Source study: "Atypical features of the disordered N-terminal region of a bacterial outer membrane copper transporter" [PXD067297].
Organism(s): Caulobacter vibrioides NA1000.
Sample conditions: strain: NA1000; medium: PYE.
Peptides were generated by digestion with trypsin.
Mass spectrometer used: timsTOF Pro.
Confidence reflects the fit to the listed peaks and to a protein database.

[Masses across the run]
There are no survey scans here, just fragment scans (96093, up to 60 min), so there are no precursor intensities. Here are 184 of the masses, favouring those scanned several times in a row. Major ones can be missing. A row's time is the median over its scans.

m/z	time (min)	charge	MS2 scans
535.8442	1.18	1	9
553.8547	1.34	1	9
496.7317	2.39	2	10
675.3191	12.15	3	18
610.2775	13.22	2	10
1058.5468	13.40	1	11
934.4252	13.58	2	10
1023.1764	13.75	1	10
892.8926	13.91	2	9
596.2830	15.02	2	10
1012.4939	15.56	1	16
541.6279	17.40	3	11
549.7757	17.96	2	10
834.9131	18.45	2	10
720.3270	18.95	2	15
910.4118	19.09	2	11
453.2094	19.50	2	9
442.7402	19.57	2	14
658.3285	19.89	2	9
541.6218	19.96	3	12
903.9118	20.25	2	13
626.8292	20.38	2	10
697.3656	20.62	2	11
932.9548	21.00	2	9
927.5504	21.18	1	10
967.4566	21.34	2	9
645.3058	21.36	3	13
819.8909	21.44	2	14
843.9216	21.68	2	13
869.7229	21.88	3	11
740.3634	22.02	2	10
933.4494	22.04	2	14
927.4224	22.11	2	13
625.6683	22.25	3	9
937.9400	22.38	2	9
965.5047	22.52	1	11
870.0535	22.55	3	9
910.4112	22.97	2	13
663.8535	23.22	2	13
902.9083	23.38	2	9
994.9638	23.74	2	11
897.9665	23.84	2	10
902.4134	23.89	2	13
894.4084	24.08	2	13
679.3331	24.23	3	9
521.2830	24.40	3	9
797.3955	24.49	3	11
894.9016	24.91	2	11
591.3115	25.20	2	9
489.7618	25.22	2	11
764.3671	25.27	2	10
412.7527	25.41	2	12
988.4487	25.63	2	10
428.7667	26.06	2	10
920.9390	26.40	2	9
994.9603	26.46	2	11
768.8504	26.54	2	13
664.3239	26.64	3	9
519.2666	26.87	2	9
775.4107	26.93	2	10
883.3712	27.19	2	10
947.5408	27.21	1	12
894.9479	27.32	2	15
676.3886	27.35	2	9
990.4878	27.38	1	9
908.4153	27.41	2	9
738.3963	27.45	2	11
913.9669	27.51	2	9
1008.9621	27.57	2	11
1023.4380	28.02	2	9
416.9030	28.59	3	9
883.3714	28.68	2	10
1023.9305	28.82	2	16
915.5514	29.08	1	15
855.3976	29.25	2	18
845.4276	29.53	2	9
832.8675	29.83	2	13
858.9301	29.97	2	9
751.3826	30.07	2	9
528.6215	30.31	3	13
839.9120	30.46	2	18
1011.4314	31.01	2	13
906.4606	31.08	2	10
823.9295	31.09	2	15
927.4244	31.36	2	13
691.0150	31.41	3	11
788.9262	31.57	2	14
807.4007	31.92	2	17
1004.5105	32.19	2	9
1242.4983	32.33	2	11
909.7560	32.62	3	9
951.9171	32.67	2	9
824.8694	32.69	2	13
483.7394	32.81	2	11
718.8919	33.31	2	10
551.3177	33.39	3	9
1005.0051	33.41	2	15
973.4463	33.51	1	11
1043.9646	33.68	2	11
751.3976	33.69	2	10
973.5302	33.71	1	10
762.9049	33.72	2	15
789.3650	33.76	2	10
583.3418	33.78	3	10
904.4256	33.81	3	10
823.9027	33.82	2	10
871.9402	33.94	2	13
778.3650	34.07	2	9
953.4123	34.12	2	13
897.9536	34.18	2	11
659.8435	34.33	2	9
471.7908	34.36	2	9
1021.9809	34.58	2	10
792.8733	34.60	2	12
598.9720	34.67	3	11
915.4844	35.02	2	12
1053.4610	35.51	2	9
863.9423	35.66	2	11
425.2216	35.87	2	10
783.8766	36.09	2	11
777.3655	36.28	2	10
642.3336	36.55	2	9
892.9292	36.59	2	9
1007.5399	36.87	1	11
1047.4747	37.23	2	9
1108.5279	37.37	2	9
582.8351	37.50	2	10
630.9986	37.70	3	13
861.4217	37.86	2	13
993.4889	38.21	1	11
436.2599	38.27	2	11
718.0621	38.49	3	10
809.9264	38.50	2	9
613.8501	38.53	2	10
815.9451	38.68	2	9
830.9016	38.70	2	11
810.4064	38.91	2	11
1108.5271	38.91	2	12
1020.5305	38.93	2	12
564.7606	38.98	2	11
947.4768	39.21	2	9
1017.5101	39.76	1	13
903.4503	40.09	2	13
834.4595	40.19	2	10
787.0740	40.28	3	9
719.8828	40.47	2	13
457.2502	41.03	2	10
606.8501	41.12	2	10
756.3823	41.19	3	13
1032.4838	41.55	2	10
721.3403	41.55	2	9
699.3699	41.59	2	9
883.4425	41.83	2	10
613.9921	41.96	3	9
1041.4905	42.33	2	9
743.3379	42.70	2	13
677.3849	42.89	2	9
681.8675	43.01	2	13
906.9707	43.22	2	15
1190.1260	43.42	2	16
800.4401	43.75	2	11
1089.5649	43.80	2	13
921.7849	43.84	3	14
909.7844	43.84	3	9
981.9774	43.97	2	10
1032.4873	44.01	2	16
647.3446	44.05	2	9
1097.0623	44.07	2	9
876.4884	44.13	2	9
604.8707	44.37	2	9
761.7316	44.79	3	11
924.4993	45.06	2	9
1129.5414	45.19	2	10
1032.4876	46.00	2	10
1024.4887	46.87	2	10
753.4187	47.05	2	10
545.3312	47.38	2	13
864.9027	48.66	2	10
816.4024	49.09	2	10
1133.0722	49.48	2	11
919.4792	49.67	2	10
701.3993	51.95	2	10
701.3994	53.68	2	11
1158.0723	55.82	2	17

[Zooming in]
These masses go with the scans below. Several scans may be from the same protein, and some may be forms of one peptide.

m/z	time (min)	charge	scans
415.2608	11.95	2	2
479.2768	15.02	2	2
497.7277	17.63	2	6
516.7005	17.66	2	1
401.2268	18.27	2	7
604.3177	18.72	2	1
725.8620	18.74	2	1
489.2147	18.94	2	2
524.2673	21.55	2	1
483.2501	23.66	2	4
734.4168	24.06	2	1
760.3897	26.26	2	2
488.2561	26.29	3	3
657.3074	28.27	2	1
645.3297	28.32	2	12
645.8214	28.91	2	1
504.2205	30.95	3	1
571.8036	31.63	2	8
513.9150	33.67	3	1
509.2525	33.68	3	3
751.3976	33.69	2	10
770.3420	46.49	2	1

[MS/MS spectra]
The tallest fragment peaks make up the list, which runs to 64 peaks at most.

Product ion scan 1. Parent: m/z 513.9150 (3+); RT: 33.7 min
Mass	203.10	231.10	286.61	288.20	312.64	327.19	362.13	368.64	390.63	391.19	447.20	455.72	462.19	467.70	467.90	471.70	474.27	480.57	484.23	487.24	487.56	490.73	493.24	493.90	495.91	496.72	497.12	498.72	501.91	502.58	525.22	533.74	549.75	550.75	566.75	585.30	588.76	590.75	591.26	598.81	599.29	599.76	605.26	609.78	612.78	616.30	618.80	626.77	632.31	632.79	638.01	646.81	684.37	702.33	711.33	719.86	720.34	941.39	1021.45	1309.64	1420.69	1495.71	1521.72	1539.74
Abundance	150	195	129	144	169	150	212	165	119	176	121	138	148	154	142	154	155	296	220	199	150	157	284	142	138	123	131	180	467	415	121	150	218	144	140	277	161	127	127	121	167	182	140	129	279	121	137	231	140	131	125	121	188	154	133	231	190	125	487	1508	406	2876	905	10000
Interpreted peaks: no ion series assigned
Best match: none found

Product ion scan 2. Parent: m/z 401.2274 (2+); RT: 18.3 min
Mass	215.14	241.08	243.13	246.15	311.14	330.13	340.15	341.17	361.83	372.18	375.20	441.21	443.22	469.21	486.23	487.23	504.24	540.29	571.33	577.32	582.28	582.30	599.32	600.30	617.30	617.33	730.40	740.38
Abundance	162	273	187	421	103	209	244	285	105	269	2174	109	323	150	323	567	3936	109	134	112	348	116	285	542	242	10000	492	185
Interpreted peaks: 246.15 -> y2 +AR | 375.20 -> y3 +E | 504.24 -> y4 +E | 617.33 -> y5 +L | 730.40 -> y6 +I | 486.23 -> y4-H2O | 599.32 -> y5-H2O | 600.30 -> y5-NH3 | 215.14 -> int. LE-CO | 243.13 -> int. LE | 330.13 -> int. EEA | 372.18 -> int. LEE | 443.22 -> int. LEEA
Best match: AILEEAR
Est. probability: 99%
Competing matches: nothing close
Protein: 30S ribosomal protein S1 (CCNA_03702, A0A0H3CCW5)

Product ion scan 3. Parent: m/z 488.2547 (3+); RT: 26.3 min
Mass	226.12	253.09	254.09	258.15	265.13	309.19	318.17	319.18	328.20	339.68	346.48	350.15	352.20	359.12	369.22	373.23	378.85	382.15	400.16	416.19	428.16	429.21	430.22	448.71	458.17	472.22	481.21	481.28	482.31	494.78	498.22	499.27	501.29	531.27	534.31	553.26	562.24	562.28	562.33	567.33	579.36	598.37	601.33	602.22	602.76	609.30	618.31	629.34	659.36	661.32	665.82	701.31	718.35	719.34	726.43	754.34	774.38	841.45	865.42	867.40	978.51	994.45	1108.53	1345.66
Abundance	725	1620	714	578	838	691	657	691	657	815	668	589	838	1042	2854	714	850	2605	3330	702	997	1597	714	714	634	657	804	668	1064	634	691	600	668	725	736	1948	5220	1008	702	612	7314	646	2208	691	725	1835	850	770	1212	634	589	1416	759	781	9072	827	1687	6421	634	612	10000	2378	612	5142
Interpreted peaks: 318.17 -> y3 +NGK | 562.24 -> y5 +DE | 661.32 -> y6 +V | 865.42 -> y8 +FG | 994.45 -> y9 +E | 618.31 -> y11²⁺ +LK | 429.21 -> y4-H2O | 701.31 -> y7-NH3 | 553.26 -> y10-NH3²⁺ | 1345.66 -> y12-H2O | 359.12 -> int. DEN
Best match: VQLKEFGVDENGK
Est. probability: 99%
Competing matches: nothing close
Protein: 30S ribosomal protein S1 (CCNA_03702, A0A0H3CCW5)

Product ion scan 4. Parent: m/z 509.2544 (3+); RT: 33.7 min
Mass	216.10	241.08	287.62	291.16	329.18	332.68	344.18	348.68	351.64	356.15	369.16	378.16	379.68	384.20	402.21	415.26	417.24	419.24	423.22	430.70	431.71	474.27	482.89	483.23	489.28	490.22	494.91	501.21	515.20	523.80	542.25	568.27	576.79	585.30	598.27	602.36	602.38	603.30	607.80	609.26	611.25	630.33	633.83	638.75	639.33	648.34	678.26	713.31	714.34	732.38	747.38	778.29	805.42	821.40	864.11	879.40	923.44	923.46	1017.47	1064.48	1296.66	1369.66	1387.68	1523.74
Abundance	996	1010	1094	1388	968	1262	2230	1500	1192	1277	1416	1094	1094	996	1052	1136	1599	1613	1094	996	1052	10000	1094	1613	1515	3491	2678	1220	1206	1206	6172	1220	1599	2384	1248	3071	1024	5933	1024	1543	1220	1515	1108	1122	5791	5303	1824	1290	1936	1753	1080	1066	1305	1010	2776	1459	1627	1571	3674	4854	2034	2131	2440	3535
Interpreted peaks: no ion series assigned
Best match: unidentified

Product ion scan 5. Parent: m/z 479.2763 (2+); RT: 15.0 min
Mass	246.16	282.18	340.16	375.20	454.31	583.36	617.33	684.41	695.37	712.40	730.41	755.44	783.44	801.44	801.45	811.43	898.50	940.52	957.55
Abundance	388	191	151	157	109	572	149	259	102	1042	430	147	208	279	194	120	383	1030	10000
Relative to scan 2, this peptide measures about 156.10 Da heavier. The peaks in common include that scan's y2, y3, y5 and y6.
Interpreted peaks: 246.16 -> y2 +AR | 375.20 -> y3 +E | 617.33 -> y5 +LE | 730.41 -> y6 +I | 801.44 -> y7 +A | 454.31 -> b4 | 583.36 -> b5 +E | 712.40 -> b6 +E | 783.44 -> b7 +A | 695.37 -> b6-NH3 | 684.41 -> a6 | 755.44 -> a7 | 957.55 -> p
Best match: RAILEEAR
Est. probability: 99%
Competing matches: nothing close
Protein: 30S ribosomal protein S1 (CCNA_03702, A0A0H3CCW5)

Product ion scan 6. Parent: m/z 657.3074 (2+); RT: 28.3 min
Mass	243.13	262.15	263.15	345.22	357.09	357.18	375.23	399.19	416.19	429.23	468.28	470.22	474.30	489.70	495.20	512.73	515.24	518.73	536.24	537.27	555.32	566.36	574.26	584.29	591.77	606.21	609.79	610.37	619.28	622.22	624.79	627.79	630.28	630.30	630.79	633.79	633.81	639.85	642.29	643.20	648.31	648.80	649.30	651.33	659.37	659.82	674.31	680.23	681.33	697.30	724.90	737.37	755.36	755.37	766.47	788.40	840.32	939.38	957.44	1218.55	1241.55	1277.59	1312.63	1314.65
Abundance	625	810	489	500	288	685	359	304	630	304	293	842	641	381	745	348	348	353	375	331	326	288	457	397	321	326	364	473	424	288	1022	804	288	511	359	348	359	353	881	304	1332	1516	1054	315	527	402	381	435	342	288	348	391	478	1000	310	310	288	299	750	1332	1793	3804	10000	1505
Interpreted peaks: 262.15 -> y2 +SR | 375.23 -> y3 +I | 474.30 -> y4 +V | 755.36 -> y7 +GE[Cation:Al]A | 957.44 -> y9 +AM | 536.24 -> y10²⁺ +N | 243.13 -> b2 +LE | 357.18 -> b3 +N | 840.32 -> b8 | 939.38 -> b9 +V | 470.22 -> y9-H2O²⁺ | 591.77 -> y11-H2O²⁺ | 648.31 -> p-H2O²⁺ | 648.80 -> p-NH3²⁺
Best match: LENAMGEAVISR with an aluminium ion in place of three protons (+23.958 Da) (unlocalised)
Est. probability: 90%
Competing matches: nothing close
Protein: 30S ribosomal protein S1 (CCNA_03702, A0A0H3CCW5)

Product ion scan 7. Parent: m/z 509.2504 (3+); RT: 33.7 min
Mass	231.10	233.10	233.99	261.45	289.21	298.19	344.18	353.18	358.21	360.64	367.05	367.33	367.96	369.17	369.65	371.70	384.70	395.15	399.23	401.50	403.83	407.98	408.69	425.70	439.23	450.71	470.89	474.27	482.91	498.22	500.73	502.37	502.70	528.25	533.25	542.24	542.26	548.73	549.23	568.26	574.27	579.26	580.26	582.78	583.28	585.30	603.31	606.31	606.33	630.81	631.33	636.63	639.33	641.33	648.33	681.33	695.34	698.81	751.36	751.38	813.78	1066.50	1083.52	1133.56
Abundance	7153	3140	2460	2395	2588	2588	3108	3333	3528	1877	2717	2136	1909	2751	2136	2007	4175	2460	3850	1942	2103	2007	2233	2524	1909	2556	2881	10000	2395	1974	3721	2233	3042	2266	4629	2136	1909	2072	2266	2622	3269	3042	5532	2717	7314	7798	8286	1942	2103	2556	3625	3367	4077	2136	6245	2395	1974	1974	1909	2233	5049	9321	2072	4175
Interpreted peaks: no ion series assigned
Best match: unidentified

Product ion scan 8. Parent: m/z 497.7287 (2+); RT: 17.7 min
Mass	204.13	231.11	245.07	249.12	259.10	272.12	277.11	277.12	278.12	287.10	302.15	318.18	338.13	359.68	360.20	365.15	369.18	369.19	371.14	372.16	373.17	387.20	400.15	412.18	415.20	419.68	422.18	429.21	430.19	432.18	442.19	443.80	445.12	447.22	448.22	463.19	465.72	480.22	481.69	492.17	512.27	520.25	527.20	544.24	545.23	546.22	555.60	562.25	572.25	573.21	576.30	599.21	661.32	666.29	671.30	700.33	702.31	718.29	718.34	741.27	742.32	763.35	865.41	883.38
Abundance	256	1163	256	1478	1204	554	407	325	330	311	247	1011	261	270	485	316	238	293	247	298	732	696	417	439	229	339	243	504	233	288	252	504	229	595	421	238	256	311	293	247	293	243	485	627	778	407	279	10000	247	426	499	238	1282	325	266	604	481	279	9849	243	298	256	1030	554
Against scan 3, the neutral mass is about 468.30 Da lighter. Recurring here: that scan's y3, y5, y6 and y8.
Interpreted peaks: 204.13 -> y2 +GK | 318.18 -> y3 +N | 447.22 -> y4 +E | 562.25 -> y5 +D | 661.32 -> y6 +V | 718.34 -> y7 +G | 359.68 -> y7²⁺ | 865.41 -> y8 +F | 277.12 -> b2 +EF | 429.21 -> y4-H2O | 430.19 -> y4-NH3 | 544.24 -> y5-H2O | 545.23 -> y5-NH3 | 700.33 -> y7-H2O | 259.10 -> b2-H2O | 415.20 -> b4-H2O | 249.12 -> a2 | 272.12 -> int. GVD
Best match: EFGVDENGK
Est. probability: 99%
Competing matches: nothing close
Protein: 30S ribosomal protein S1 (CCNA_03702, A0A0H3CCW5)

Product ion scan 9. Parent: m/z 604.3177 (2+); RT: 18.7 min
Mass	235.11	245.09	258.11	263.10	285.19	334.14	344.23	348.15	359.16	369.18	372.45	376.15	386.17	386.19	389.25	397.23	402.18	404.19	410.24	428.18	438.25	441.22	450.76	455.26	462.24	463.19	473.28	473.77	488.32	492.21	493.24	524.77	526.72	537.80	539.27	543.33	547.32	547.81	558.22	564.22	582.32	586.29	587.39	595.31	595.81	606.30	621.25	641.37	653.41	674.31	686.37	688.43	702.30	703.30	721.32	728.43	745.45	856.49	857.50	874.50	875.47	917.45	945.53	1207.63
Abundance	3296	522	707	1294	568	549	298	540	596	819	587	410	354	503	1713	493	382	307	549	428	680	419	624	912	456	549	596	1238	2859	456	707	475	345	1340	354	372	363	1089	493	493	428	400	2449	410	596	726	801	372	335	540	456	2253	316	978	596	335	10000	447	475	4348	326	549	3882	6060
Interpreted peaks: 389.25 -> y3 +K[Carbamidomethyl]GK | 488.32 -> y4 +V | 587.39 -> y5 +V | 688.43 -> y6 +T | 745.45 -> y7 +G | 874.50 -> y8 +E | 945.53 -> y9 +A | 473.28 -> y9²⁺ | 263.10 -> b2 +DF | 334.14 -> b3 +A | 621.25 -> b6 +EGT | 728.43 -> y7-NH3 | 856.49 -> y8-H2O | 537.80 -> y10-H2O²⁺ | 245.09 -> b2-H2O | 235.11 -> a2 | 595.31 -> p-H2O²⁺ | 1207.63 -> p | 258.11 -> int. AEG | 359.16 -> int. AEGT | 595.81 -> p-H2O²⁺ isotope | 857.50 -> y8-H2O isotope
Best match: DFAEGTVVK[Carbamidomethyl]GK
Est. probability: 65%
Competing matches: DFAEGTVVKGK[Carbamidomethyl], 5%
Protein: 30S ribosomal protein S1 (CCNA_03702, A0A0H3CCW5), if the peptide is right

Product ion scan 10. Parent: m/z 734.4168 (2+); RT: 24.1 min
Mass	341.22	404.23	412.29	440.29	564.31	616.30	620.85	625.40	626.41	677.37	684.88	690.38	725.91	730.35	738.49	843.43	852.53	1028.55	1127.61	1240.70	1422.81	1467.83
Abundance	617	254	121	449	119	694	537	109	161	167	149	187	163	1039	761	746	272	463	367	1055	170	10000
Interpreted peaks: 404.23 -> y3 +TQR | 616.30 -> y5 +PD | 730.35 -> y6 +N | 843.43 -> y7 +I | 1028.55 -> y8 +K[Carbamidomethyl] | 1127.61 -> y9 +V | 564.31 -> y9²⁺ | 1240.70 -> y10 +I | 620.85 -> y10²⁺ | 684.88 -> y11²⁺ +Q | 341.22 -> b3 +VQI | 440.29 -> b4 +V | 625.40 -> b5 +K[Carbamidomethyl] | 738.49 -> b6 +I | 852.53 -> b7 +N | 412.29 -> a4 | 725.91 -> p-NH3²⁺ | 1467.83 -> p
Best match: VQIVK[Carbamidomethyl]INPDTQR
Est. probability: 90%
Competing matches: nothing close
Protein: 30S ribosomal protein S1 (CCNA_03702, A0A0H3CCW5)

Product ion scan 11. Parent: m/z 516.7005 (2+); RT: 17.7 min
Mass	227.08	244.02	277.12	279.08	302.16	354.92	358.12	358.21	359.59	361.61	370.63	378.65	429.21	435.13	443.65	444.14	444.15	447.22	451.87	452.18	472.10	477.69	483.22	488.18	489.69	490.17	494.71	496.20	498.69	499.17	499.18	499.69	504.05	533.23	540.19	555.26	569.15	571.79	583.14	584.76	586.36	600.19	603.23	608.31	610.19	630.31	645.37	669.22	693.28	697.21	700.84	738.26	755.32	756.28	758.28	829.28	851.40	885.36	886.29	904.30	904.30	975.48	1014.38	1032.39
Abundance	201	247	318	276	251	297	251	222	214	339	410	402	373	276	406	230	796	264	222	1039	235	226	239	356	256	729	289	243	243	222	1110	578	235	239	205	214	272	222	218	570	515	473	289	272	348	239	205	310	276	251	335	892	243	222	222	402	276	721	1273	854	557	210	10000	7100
Interpreted peaks: 447.22 -> y4 | 600.19 -> y5 +D[Cation:Ca] | 756.28 -> y7 +GV | 378.65 -> y7²⁺ | 452.18 -> y8²⁺ +F | 277.12 -> b2 +EF | 829.28 -> b7 | 886.29 -> b8 +G | 429.21 -> y4-H2O | 885.36 -> y8-H2O | 697.21 -> b6-H2O | 1032.39 -> p
Best match: EFGVDENGK + a calcium ion in place of two protons (+37.947 Da) (site open)
Est. probability: 40%
Competing matches: nothing close
Protein: 30S ribosomal protein S1 (CCNA_03702, A0A0H3CCW5), if the peptide is right

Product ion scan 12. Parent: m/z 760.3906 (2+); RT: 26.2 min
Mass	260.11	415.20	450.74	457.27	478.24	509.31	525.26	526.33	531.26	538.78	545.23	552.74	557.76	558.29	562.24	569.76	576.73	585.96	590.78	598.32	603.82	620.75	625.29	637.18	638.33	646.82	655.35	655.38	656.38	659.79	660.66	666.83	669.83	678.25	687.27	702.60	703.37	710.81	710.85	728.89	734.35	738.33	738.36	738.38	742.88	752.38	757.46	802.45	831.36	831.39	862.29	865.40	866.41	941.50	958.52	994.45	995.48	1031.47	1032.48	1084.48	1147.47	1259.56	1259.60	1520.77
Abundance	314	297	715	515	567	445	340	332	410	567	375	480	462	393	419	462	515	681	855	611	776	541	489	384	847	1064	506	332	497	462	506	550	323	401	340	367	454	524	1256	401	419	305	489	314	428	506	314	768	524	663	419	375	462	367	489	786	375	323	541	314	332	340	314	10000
Interpreted peaks: no ion series assigned
Best match: none found

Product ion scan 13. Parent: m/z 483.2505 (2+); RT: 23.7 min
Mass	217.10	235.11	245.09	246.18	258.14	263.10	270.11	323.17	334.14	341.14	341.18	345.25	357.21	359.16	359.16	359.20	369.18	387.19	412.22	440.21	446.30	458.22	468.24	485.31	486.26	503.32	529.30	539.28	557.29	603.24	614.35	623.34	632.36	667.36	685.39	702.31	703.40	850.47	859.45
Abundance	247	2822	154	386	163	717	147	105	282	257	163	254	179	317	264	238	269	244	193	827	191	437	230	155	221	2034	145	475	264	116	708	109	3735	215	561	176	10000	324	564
Interpreted peaks: 246.18 -> y2 +VK | 345.25 -> y3 +V | 446.30 -> y4 +T | 503.32 -> y5 +G | 632.36 -> y6 +E | 703.40 -> y7 +A | 850.47 -> y8 +F | 263.10 -> b2 +DF | 334.14 -> b3 +A | 485.31 -> y5-H2O | 614.35 -> y6-H2O | 685.39 -> y7-H2O | 245.09 -> b2-H2O | 603.24 -> b6-H2O | 702.31 -> b7-H2O | 235.11 -> a2 | 258.14 -> int. GTV | 357.21 -> int. GTVV | 359.16 -> int. AEGT | 387.19 -> int. EGTV
Best match: DFAEGTVVK
Est. probability: 99%
Competing matches: nothing close
Protein: 30S ribosomal protein S1 (CCNA_03702, A0A0H3CCW5)

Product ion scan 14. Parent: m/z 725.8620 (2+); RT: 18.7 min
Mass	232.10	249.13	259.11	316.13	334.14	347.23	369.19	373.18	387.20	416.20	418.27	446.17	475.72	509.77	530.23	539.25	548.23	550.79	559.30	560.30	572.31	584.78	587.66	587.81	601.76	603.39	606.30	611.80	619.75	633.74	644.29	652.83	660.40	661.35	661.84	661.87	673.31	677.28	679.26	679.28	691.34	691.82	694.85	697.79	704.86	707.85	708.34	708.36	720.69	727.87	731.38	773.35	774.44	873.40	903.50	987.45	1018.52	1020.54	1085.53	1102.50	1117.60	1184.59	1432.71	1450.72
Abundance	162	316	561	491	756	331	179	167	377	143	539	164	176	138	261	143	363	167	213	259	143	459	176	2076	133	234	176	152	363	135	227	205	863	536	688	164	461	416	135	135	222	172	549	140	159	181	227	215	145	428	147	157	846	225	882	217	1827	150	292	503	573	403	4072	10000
Against scan 8, the neutral mass is about 456.27 Da heavier. Shifted by that mass: scan 8's y2 to 660.40 (y6 here), y3 to 774.44 (y7 here), y4 to 903.50 (y8 here), y5 to 1018.52 (y9 here), y6 to 1117.60 (y10 here).
Interpreted peaks: 347.23 -> y3 +TVK | 418.27 -> y4 +A | 603.39 -> y5 +K[Carbamidomethyl] | 660.40 -> y6 +G | 774.44 -> y7 +N | 903.50 -> y8 +E | 1018.52 -> y9 +D | 509.77 -> y9²⁺ | 1117.60 -> y10 +V | 559.30 -> y10²⁺ | 587.81 -> y11²⁺ +G | 661.35 -> y12²⁺ +F | 334.14 -> b3 +EFG | 548.23 -> b5 +VD | 677.28 -> b6 +E | 550.79 -> y10-NH3²⁺ | 652.83 -> y12-NH3²⁺ | 259.11 -> b2-H2O | 316.13 -> b3-H2O | 530.23 -> b5-H2O | 644.29 -> b12-NH3²⁺ | 249.13 -> a2 | 1450.72 -> p
Best match: EFGVDENGK[Carbamidomethyl]ATVK
Est. probability: 90%
Competing matches: nothing close
Protein: 30S ribosomal protein S1 (CCNA_03702, A0A0H3CCW5)

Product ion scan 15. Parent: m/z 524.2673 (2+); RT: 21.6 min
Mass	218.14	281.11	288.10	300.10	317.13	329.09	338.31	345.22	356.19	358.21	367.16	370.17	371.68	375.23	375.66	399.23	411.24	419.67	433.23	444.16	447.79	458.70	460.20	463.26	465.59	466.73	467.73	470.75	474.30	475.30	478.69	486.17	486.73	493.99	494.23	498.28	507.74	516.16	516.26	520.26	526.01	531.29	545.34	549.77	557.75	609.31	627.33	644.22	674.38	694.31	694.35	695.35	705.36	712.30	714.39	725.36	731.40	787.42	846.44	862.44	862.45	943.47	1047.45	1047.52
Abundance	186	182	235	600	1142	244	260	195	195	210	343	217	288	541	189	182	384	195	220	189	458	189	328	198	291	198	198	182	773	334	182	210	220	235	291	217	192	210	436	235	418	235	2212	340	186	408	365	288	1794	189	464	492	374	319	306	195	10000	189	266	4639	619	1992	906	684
Interpreted peaks: 375.23 -> y3 +ISR | 474.30 -> y4 +V | 545.34 -> y5 +A | 674.38 -> y6 +E | 731.40 -> y7 +G | 862.44 -> y8 +M | 317.13 -> b3 +NAM | 358.21 -> y3-NH3 | 300.10 -> b3-NH3 | 486.17 -> b5-NH3
Best match: NAMGEAVISR
Est. probability: 99%
Competing matches: nothing close
Protein: 30S ribosomal protein S1 (CCNA_03702, A0A0H3CCW5)

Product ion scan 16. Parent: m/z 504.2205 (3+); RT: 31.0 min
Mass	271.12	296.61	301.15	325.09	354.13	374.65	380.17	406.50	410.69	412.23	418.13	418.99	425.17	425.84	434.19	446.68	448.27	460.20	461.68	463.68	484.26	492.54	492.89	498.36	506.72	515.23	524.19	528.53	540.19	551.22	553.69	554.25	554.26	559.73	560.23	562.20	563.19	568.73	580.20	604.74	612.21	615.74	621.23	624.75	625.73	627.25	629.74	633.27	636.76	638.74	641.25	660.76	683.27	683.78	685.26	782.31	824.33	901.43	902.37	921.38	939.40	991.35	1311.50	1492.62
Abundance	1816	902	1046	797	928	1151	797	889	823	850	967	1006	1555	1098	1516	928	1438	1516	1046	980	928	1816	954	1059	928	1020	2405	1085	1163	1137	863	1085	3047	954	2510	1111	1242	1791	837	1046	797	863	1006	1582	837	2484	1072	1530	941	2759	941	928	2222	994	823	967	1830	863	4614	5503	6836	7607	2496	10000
Interpreted peaks: 939.40 -> y8 | 824.33 -> y7-H2O | 921.38 -> y8-H2O | 461.68 -> y8-NH3²⁺ | 554.25 -> b5-H2O | 991.35 -> b8-NH3
Best match: QLQSDPWDGVEAK with a calcium ion in place of two protons (+37.947 Da) (unlocalised)
Est. probability: 35%
Competing matches: nothing close
Protein: 30S ribosomal protein S1 (CCNA_03702, A0A0H3CCW5), if the peptide is right

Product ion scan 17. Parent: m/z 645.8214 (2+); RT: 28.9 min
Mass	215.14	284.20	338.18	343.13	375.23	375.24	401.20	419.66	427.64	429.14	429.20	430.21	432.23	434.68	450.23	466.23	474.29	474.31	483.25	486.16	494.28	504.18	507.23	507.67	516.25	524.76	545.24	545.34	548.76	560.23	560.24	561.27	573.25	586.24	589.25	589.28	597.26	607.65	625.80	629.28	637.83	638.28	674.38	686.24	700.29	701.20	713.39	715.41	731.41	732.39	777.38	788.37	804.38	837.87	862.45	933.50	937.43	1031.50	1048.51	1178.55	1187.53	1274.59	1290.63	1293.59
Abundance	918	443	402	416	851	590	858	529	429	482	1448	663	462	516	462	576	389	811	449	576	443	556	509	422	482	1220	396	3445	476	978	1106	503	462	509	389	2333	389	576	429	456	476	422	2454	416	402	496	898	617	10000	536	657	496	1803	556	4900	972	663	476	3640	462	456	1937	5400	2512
Relative to scan 6, this peptide measures about 22.97 Da lighter. Shared peaks include scan 6's y3 and y4. Moved by the same mass, divided by the ion's charge: that scan's y10²⁺ to 524.76.
Interpreted peaks: 375.23 -> y3 +ISR | 474.31 -> y4 +V | 545.34 -> y5 +A | 674.38 -> y6 +E | 731.41 -> y7 +G | 862.45 -> y8 +M | 933.50 -> y9 +A | 1048.51 -> y10 +N[Deamidated] | 524.76 -> y10²⁺ | 589.28 -> y11²⁺ +E | 429.20 -> b4 | 560.24 -> b5 +M | 713.39 -> y7-H2O | 1031.50 -> y10-NH3 | 516.25 -> y10-NH3²⁺ | 215.14 -> a2 | 401.20 -> a4 | 1290.63 -> p | 284.20 -> int. AVI
Best match: LEN[Deamidated]AMGEAVISR
Est. probability: 98%
Competing matches: nothing close
Protein: 30S ribosomal protein S1 (CCNA_03702, A0A0H3CCW5)

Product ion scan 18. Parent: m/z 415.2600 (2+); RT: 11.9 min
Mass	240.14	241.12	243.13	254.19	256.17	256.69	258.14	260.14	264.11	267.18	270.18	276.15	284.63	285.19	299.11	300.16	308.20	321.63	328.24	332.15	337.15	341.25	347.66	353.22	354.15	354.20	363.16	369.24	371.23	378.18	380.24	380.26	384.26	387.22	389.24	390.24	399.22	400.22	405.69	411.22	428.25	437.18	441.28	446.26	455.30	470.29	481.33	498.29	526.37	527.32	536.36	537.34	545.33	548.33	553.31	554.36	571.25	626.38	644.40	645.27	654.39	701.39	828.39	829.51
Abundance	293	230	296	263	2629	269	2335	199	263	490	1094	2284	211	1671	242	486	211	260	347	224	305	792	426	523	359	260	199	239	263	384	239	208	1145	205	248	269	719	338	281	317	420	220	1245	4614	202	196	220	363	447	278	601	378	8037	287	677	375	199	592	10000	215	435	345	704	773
Interpreted peaks: 276.15 -> y2 +EK | 389.24 -> y3 +I | 446.26 -> y4 +G | 545.33 -> y5 +V | 644.40 -> y6 +V | 285.19 -> b3 +GKV | 384.26 -> b4 +V | 441.28 -> b5 +G | 554.36 -> b6 +I | 258.14 -> y2-H2O | 371.23 -> y3-H2O | 428.25 -> y4-H2O | 527.32 -> y5-H2O | 267.18 -> b3-H2O | 536.36 -> b6-H2O | 537.34 -> b6-NH3 | 829.51 -> p | 256.17 -> int. VVG | 270.18 -> int. VGI | 300.16 -> int. GIE | 399.22 -> int. VGIE
Best match: GKVVGIEK
Est. probability: 99%
Competing matches: nothing close
Protein: 30S ribosomal protein S1 (CCNA_03702, A0A0H3CCW5)

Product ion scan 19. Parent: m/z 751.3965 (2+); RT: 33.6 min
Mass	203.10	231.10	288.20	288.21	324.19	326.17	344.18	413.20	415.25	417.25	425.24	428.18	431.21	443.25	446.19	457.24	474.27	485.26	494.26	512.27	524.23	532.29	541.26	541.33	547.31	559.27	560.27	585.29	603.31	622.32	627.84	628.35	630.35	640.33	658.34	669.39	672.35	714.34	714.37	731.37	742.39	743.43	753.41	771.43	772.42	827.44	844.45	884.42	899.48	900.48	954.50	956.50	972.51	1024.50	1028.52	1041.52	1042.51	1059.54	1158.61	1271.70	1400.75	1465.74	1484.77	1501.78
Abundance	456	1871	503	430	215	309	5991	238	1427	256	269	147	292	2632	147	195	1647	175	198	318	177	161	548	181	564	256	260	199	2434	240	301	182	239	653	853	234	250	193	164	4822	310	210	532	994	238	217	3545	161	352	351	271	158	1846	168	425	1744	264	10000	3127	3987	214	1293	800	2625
Interpreted peaks: 288.20 -> y2 +IR | 417.25 -> y3 +E | 474.27 -> y4 +G | 603.31 -> y5 +E | 731.37 -> y6 +Q | 844.45 -> y7 +L | 972.51 -> y8 +Q | 1059.54 -> y9 +S | 1158.61 -> y10 +V | 1271.70 -> y11 +L | 1400.75 -> y12 +E | 231.10 -> b2 +TE | 344.18 -> b3 +L | 443.25 -> b4 +V | 658.34 -> b6 +SQ | 771.43 -> b7 +L | 899.48 -> b8 +Q | 1028.52 -> b9 +E | 457.24 -> y4-NH3 | 585.29 -> y5-H2O | 714.34 -> y6-NH3 | 827.44 -> y7-NH3 | 954.50 -> y8-H2O | 1041.52 -> y9-H2O | 1042.51 -> y9-NH3 | 627.84 -> y11-NH3²⁺ | 326.17 -> b3-H2O | 425.24 -> b4-H2O | 512.27 -> b5-H2O | 640.33 -> b6-H2O | 753.41 -> b7-H2O | 203.10 -> a2 | 415.25 -> a4 | 743.43 -> a7 | 742.39 -> p-H2O²⁺ | 1501.78 -> p
Best match: TELVSQLQEGEIR
Est. probability: 99%
Competing matches: nothing close
Protein: 30S ribosomal protein S1 (CCNA_03702, A0A0H3CCW5)

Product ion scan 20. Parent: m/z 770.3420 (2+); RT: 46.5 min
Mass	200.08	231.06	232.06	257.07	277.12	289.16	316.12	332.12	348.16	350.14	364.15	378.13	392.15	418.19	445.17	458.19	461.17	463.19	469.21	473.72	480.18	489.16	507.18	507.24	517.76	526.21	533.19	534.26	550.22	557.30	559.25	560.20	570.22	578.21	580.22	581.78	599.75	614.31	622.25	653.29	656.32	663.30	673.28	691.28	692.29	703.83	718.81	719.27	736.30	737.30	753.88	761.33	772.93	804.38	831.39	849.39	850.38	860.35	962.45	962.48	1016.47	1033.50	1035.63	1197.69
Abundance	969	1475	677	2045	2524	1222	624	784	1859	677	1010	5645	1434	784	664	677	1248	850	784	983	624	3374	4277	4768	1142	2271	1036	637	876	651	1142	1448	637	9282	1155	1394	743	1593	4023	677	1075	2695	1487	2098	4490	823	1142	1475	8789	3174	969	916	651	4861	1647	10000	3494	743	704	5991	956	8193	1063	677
Interpreted peaks: 289.16 -> y3 +GGR | 507.24 -> y5 +SM | 622.25 -> y6 +D | 736.30 -> y7 +N | 849.39 -> y8 +L | 962.48 -> y9 +L | 1033.50 -> y10 +A | 581.78 -> y11²⁺ +E | 231.06 -> b2 +DD | 378.13 -> b3 +F | 507.18 -> b4 +E | 578.21 -> b5 +A | 691.28 -> b6 +L | 804.38 -> b7 +L | 719.27 -> y7-NH3 | 831.39 -> y8-H2O | 1016.47 -> y10-NH3 | 703.83 -> y13-H2O²⁺ | 489.16 -> b4-H2O | 560.20 -> b5-H2O | 673.28 -> b6-H2O | 350.14 -> a3 | 663.30 -> a6 | 761.33 -> p-H2O²⁺ | 277.12 -> int. FE | 348.16 -> int. FEA | 392.15 -> int. DFE | 463.19 -> int. DFEA
Best match: DDFEALLNDSMGGR
Est. probability: 99%
Competing matches: nothing close
Protein: 30S ribosomal protein S1 (CCNA_03702, A0A0H3CCW5)

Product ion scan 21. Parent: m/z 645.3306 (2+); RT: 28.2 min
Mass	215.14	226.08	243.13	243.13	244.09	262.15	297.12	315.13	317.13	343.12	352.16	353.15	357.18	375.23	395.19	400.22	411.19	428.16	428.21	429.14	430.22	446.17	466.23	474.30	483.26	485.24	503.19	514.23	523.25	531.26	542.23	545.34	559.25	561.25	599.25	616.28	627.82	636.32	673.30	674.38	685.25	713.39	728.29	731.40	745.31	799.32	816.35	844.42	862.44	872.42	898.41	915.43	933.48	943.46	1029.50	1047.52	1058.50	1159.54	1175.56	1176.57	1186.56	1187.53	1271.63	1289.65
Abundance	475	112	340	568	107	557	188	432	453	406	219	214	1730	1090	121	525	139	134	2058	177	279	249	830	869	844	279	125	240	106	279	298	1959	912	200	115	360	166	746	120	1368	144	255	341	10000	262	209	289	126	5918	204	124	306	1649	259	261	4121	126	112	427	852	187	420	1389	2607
Relative to scan 17, this peptide measures about 0.98 Da lighter. The peaks in common include scan 17's y3, y4, y5, y6, y7, y8 and y9. Shifted by that mass: scan 17's b4 to 428.21, b5 to 559.25, y10 to 1047.52.
Interpreted peaks: 262.15 -> y2 +SR | 375.23 -> y3 +I | 474.30 -> y4 +V | 545.34 -> y5 +A | 674.38 -> y6 +E | 731.40 -> y7 +G | 862.44 -> y8 +M | 933.48 -> y9 +A | 1047.52 -> y10 +N | 1176.57 -> y11 +E | 243.13 -> b2 +LE | 357.18 -> b3 +N | 428.21 -> b4 +A | 559.25 -> b5 +M | 616.28 -> b6 +G | 745.31 -> b7 +E | 816.35 -> b8 +A | 915.43 -> b9 +V | 713.39 -> y7-H2O | 1159.54 -> y11-NH3 | 411.19 -> b4-NH3 | 542.23 -> b5-NH3 | 599.25 -> b6-NH3 | 728.29 -> b7-NH3 | 799.32 -> b8-NH3 | 215.14 -> a2 | 400.22 -> a4 | 531.26 -> a5 | 636.32 -> p-H2O²⁺ | 1289.65 -> p | 226.08 -> int. EN-H2O | 244.09 -> int. EN | 297.12 -> int. ENA-H2O | 315.13 -> int. ENA | 317.13 -> int. NAM | 446.17 -> int. ENAM
Best match: LENAMGEAVISR
Est. probability: 99%
Competing matches: nothing close
Protein: 30S ribosomal protein S1 (CCNA_03702, A0A0H3CCW5)

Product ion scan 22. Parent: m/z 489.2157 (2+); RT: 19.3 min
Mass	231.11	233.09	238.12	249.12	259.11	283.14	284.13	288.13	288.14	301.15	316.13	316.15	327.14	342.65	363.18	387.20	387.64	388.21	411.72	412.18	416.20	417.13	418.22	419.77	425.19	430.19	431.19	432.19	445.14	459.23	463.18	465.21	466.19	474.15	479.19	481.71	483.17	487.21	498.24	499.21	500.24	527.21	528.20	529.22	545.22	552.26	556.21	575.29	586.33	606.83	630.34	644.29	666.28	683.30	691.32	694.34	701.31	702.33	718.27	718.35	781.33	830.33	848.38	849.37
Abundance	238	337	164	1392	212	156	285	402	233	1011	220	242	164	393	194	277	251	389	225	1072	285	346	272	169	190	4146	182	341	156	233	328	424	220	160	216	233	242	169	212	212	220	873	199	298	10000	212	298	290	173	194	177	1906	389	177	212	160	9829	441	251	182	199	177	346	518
Relative to scan 8, the neutral mass is about 17.03 Da lighter. Moved by the same mass: that scan's y3 to 301.15, y4 to 430.19, y5 to 545.22, y6 to 644.29, y7 to 701.31.
Interpreted peaks: 301.15 -> y3 +N[Ammonia-loss]GK | 430.19 -> y4 +E | 545.22 -> y5 +D | 644.29 -> y6 +V | 701.31 -> y7 +G | 848.38 -> y8 +F | 283.14 -> y3-H2O | 284.13 -> y3-NH3 | 527.21 -> y5-H2O | 528.20 -> y5-NH3 | 683.30 -> y7-H2O | 259.11 -> b2-H2O | 316.13 -> b3-H2O | 249.12 -> a2
Best match: EFGVDEN[Ammonia-loss]GK
Est. probability: 75%
Competing matches: nothing close
Protein: 30S ribosomal protein S1 (CCNA_03702, A0A0H3CCW5), if the peptide is right

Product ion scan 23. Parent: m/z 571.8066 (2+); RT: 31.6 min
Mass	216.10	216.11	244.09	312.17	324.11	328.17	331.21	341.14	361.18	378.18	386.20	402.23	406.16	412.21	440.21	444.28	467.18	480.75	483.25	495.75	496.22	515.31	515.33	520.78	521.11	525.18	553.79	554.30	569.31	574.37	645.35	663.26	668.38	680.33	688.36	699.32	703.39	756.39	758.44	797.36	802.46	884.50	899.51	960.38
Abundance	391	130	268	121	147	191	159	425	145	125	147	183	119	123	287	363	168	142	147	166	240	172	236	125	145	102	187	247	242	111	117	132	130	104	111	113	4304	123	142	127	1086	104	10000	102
Interpreted peaks: 331.21 -> y3 +VGR | 444.28 -> y4 +I | 515.33 -> y5 +A | 703.39 -> y7 +MG | 802.46 -> y8 +V | 899.51 -> y9 +P | 244.09 -> b2 +NE | 341.14 -> b3 +P | 440.21 -> b4 +V | 699.32 -> b7 +MGA | 324.11 -> b3-NH3 | 216.10 -> a2 | 328.17 -> int. PVM | 569.31 -> int. PVMGAI
Best match: NEPVMGAIVGR
Est. probability: 90%
Competing matches: nothing close
Protein: 30S ribosomal protein S1 (CCNA_03702, A0A0H3CCW5)

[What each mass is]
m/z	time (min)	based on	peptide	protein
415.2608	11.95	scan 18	GKVVGIEK	30S ribosomal protein S1 (A0A0H3CCW5)
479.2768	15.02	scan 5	RAILEEAR	30S ribosomal protein S1 (A0A0H3CCW5)
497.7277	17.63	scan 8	EFGVDENGK	30S ribosomal protein S1 (A0A0H3CCW5)
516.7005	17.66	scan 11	EFGVDENGK + a calcium ion in place of two protons (+37.947 Da) (site open) (only a guess)	30S ribosomal protein S1 (A0A0H3CCW5), if the peptide is right
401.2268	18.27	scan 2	AILEEAR	30S ribosomal protein S1 (A0A0H3CCW5)
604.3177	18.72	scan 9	DFAEGTVVK[Carbamidomethyl]GK (uncertain)	30S ribosomal protein S1 (A0A0H3CCW5), if the peptide is right
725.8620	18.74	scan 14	EFGVDENGK[Carbamidomethyl]ATVK	30S ribosomal protein S1 (A0A0H3CCW5)
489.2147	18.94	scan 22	EFGVDEN[Ammonia-loss]GK (uncertain)	30S ribosomal protein S1 (A0A0H3CCW5), if the peptide is right
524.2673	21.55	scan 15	NAMGEAVISR	30S ribosomal protein S1 (A0A0H3CCW5)
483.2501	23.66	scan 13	DFAEGTVVK	30S ribosomal protein S1 (A0A0H3CCW5)
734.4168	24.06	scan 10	VQIVK[Carbamidomethyl]INPDTQR	30S ribosomal protein S1 (A0A0H3CCW5)
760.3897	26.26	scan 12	unlabelled	-
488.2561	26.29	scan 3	VQLKEFGVDENGK	30S ribosomal protein S1 (A0A0H3CCW5)
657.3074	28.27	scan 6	LENAMGEAVISR plus an aluminium ion in place of three protons (+23.958 Da), site not determined	30S ribosomal protein S1 (A0A0H3CCW5)
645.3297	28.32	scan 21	LENAMGEAVISR	30S ribosomal protein S1 (A0A0H3CCW5)
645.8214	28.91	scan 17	LEN[Deamidated]AMGEAVISR	30S ribosomal protein S1 (A0A0H3CCW5)
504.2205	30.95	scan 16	QLQSDPWDGVEAK with a calcium ion in place of two protons (+37.947 Da) (unlocalised) (only a guess)	30S ribosomal protein S1 (A0A0H3CCW5), if the peptide is right
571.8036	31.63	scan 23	NEPVMGAIVGR	30S ribosomal protein S1 (A0A0H3CCW5)
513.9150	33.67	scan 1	unlabelled	-
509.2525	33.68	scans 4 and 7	unlabelled	-
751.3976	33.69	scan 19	TELVSQLQEGEIR	30S ribosomal protein S1 (A0A0H3CCW5)
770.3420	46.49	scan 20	DDFEALLNDSMGGR	30S ribosomal protein S1 (A0A0H3CCW5)

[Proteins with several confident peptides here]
- Scans 2, 3, 5, 6, 8, 10, 13, 14, 15, 17, 18, 19, 20, 21 and 23: 13 peptides of 30S ribosomal protein S1 (CCNA_03702, A0A0H3CCW5). These scans cover residues 12-42, 57-73, 85-96, 115-125, 181-188, 193-205 and 253-264 of its 569 residues. Scans 9, 11, 16 and 22 may belong here too.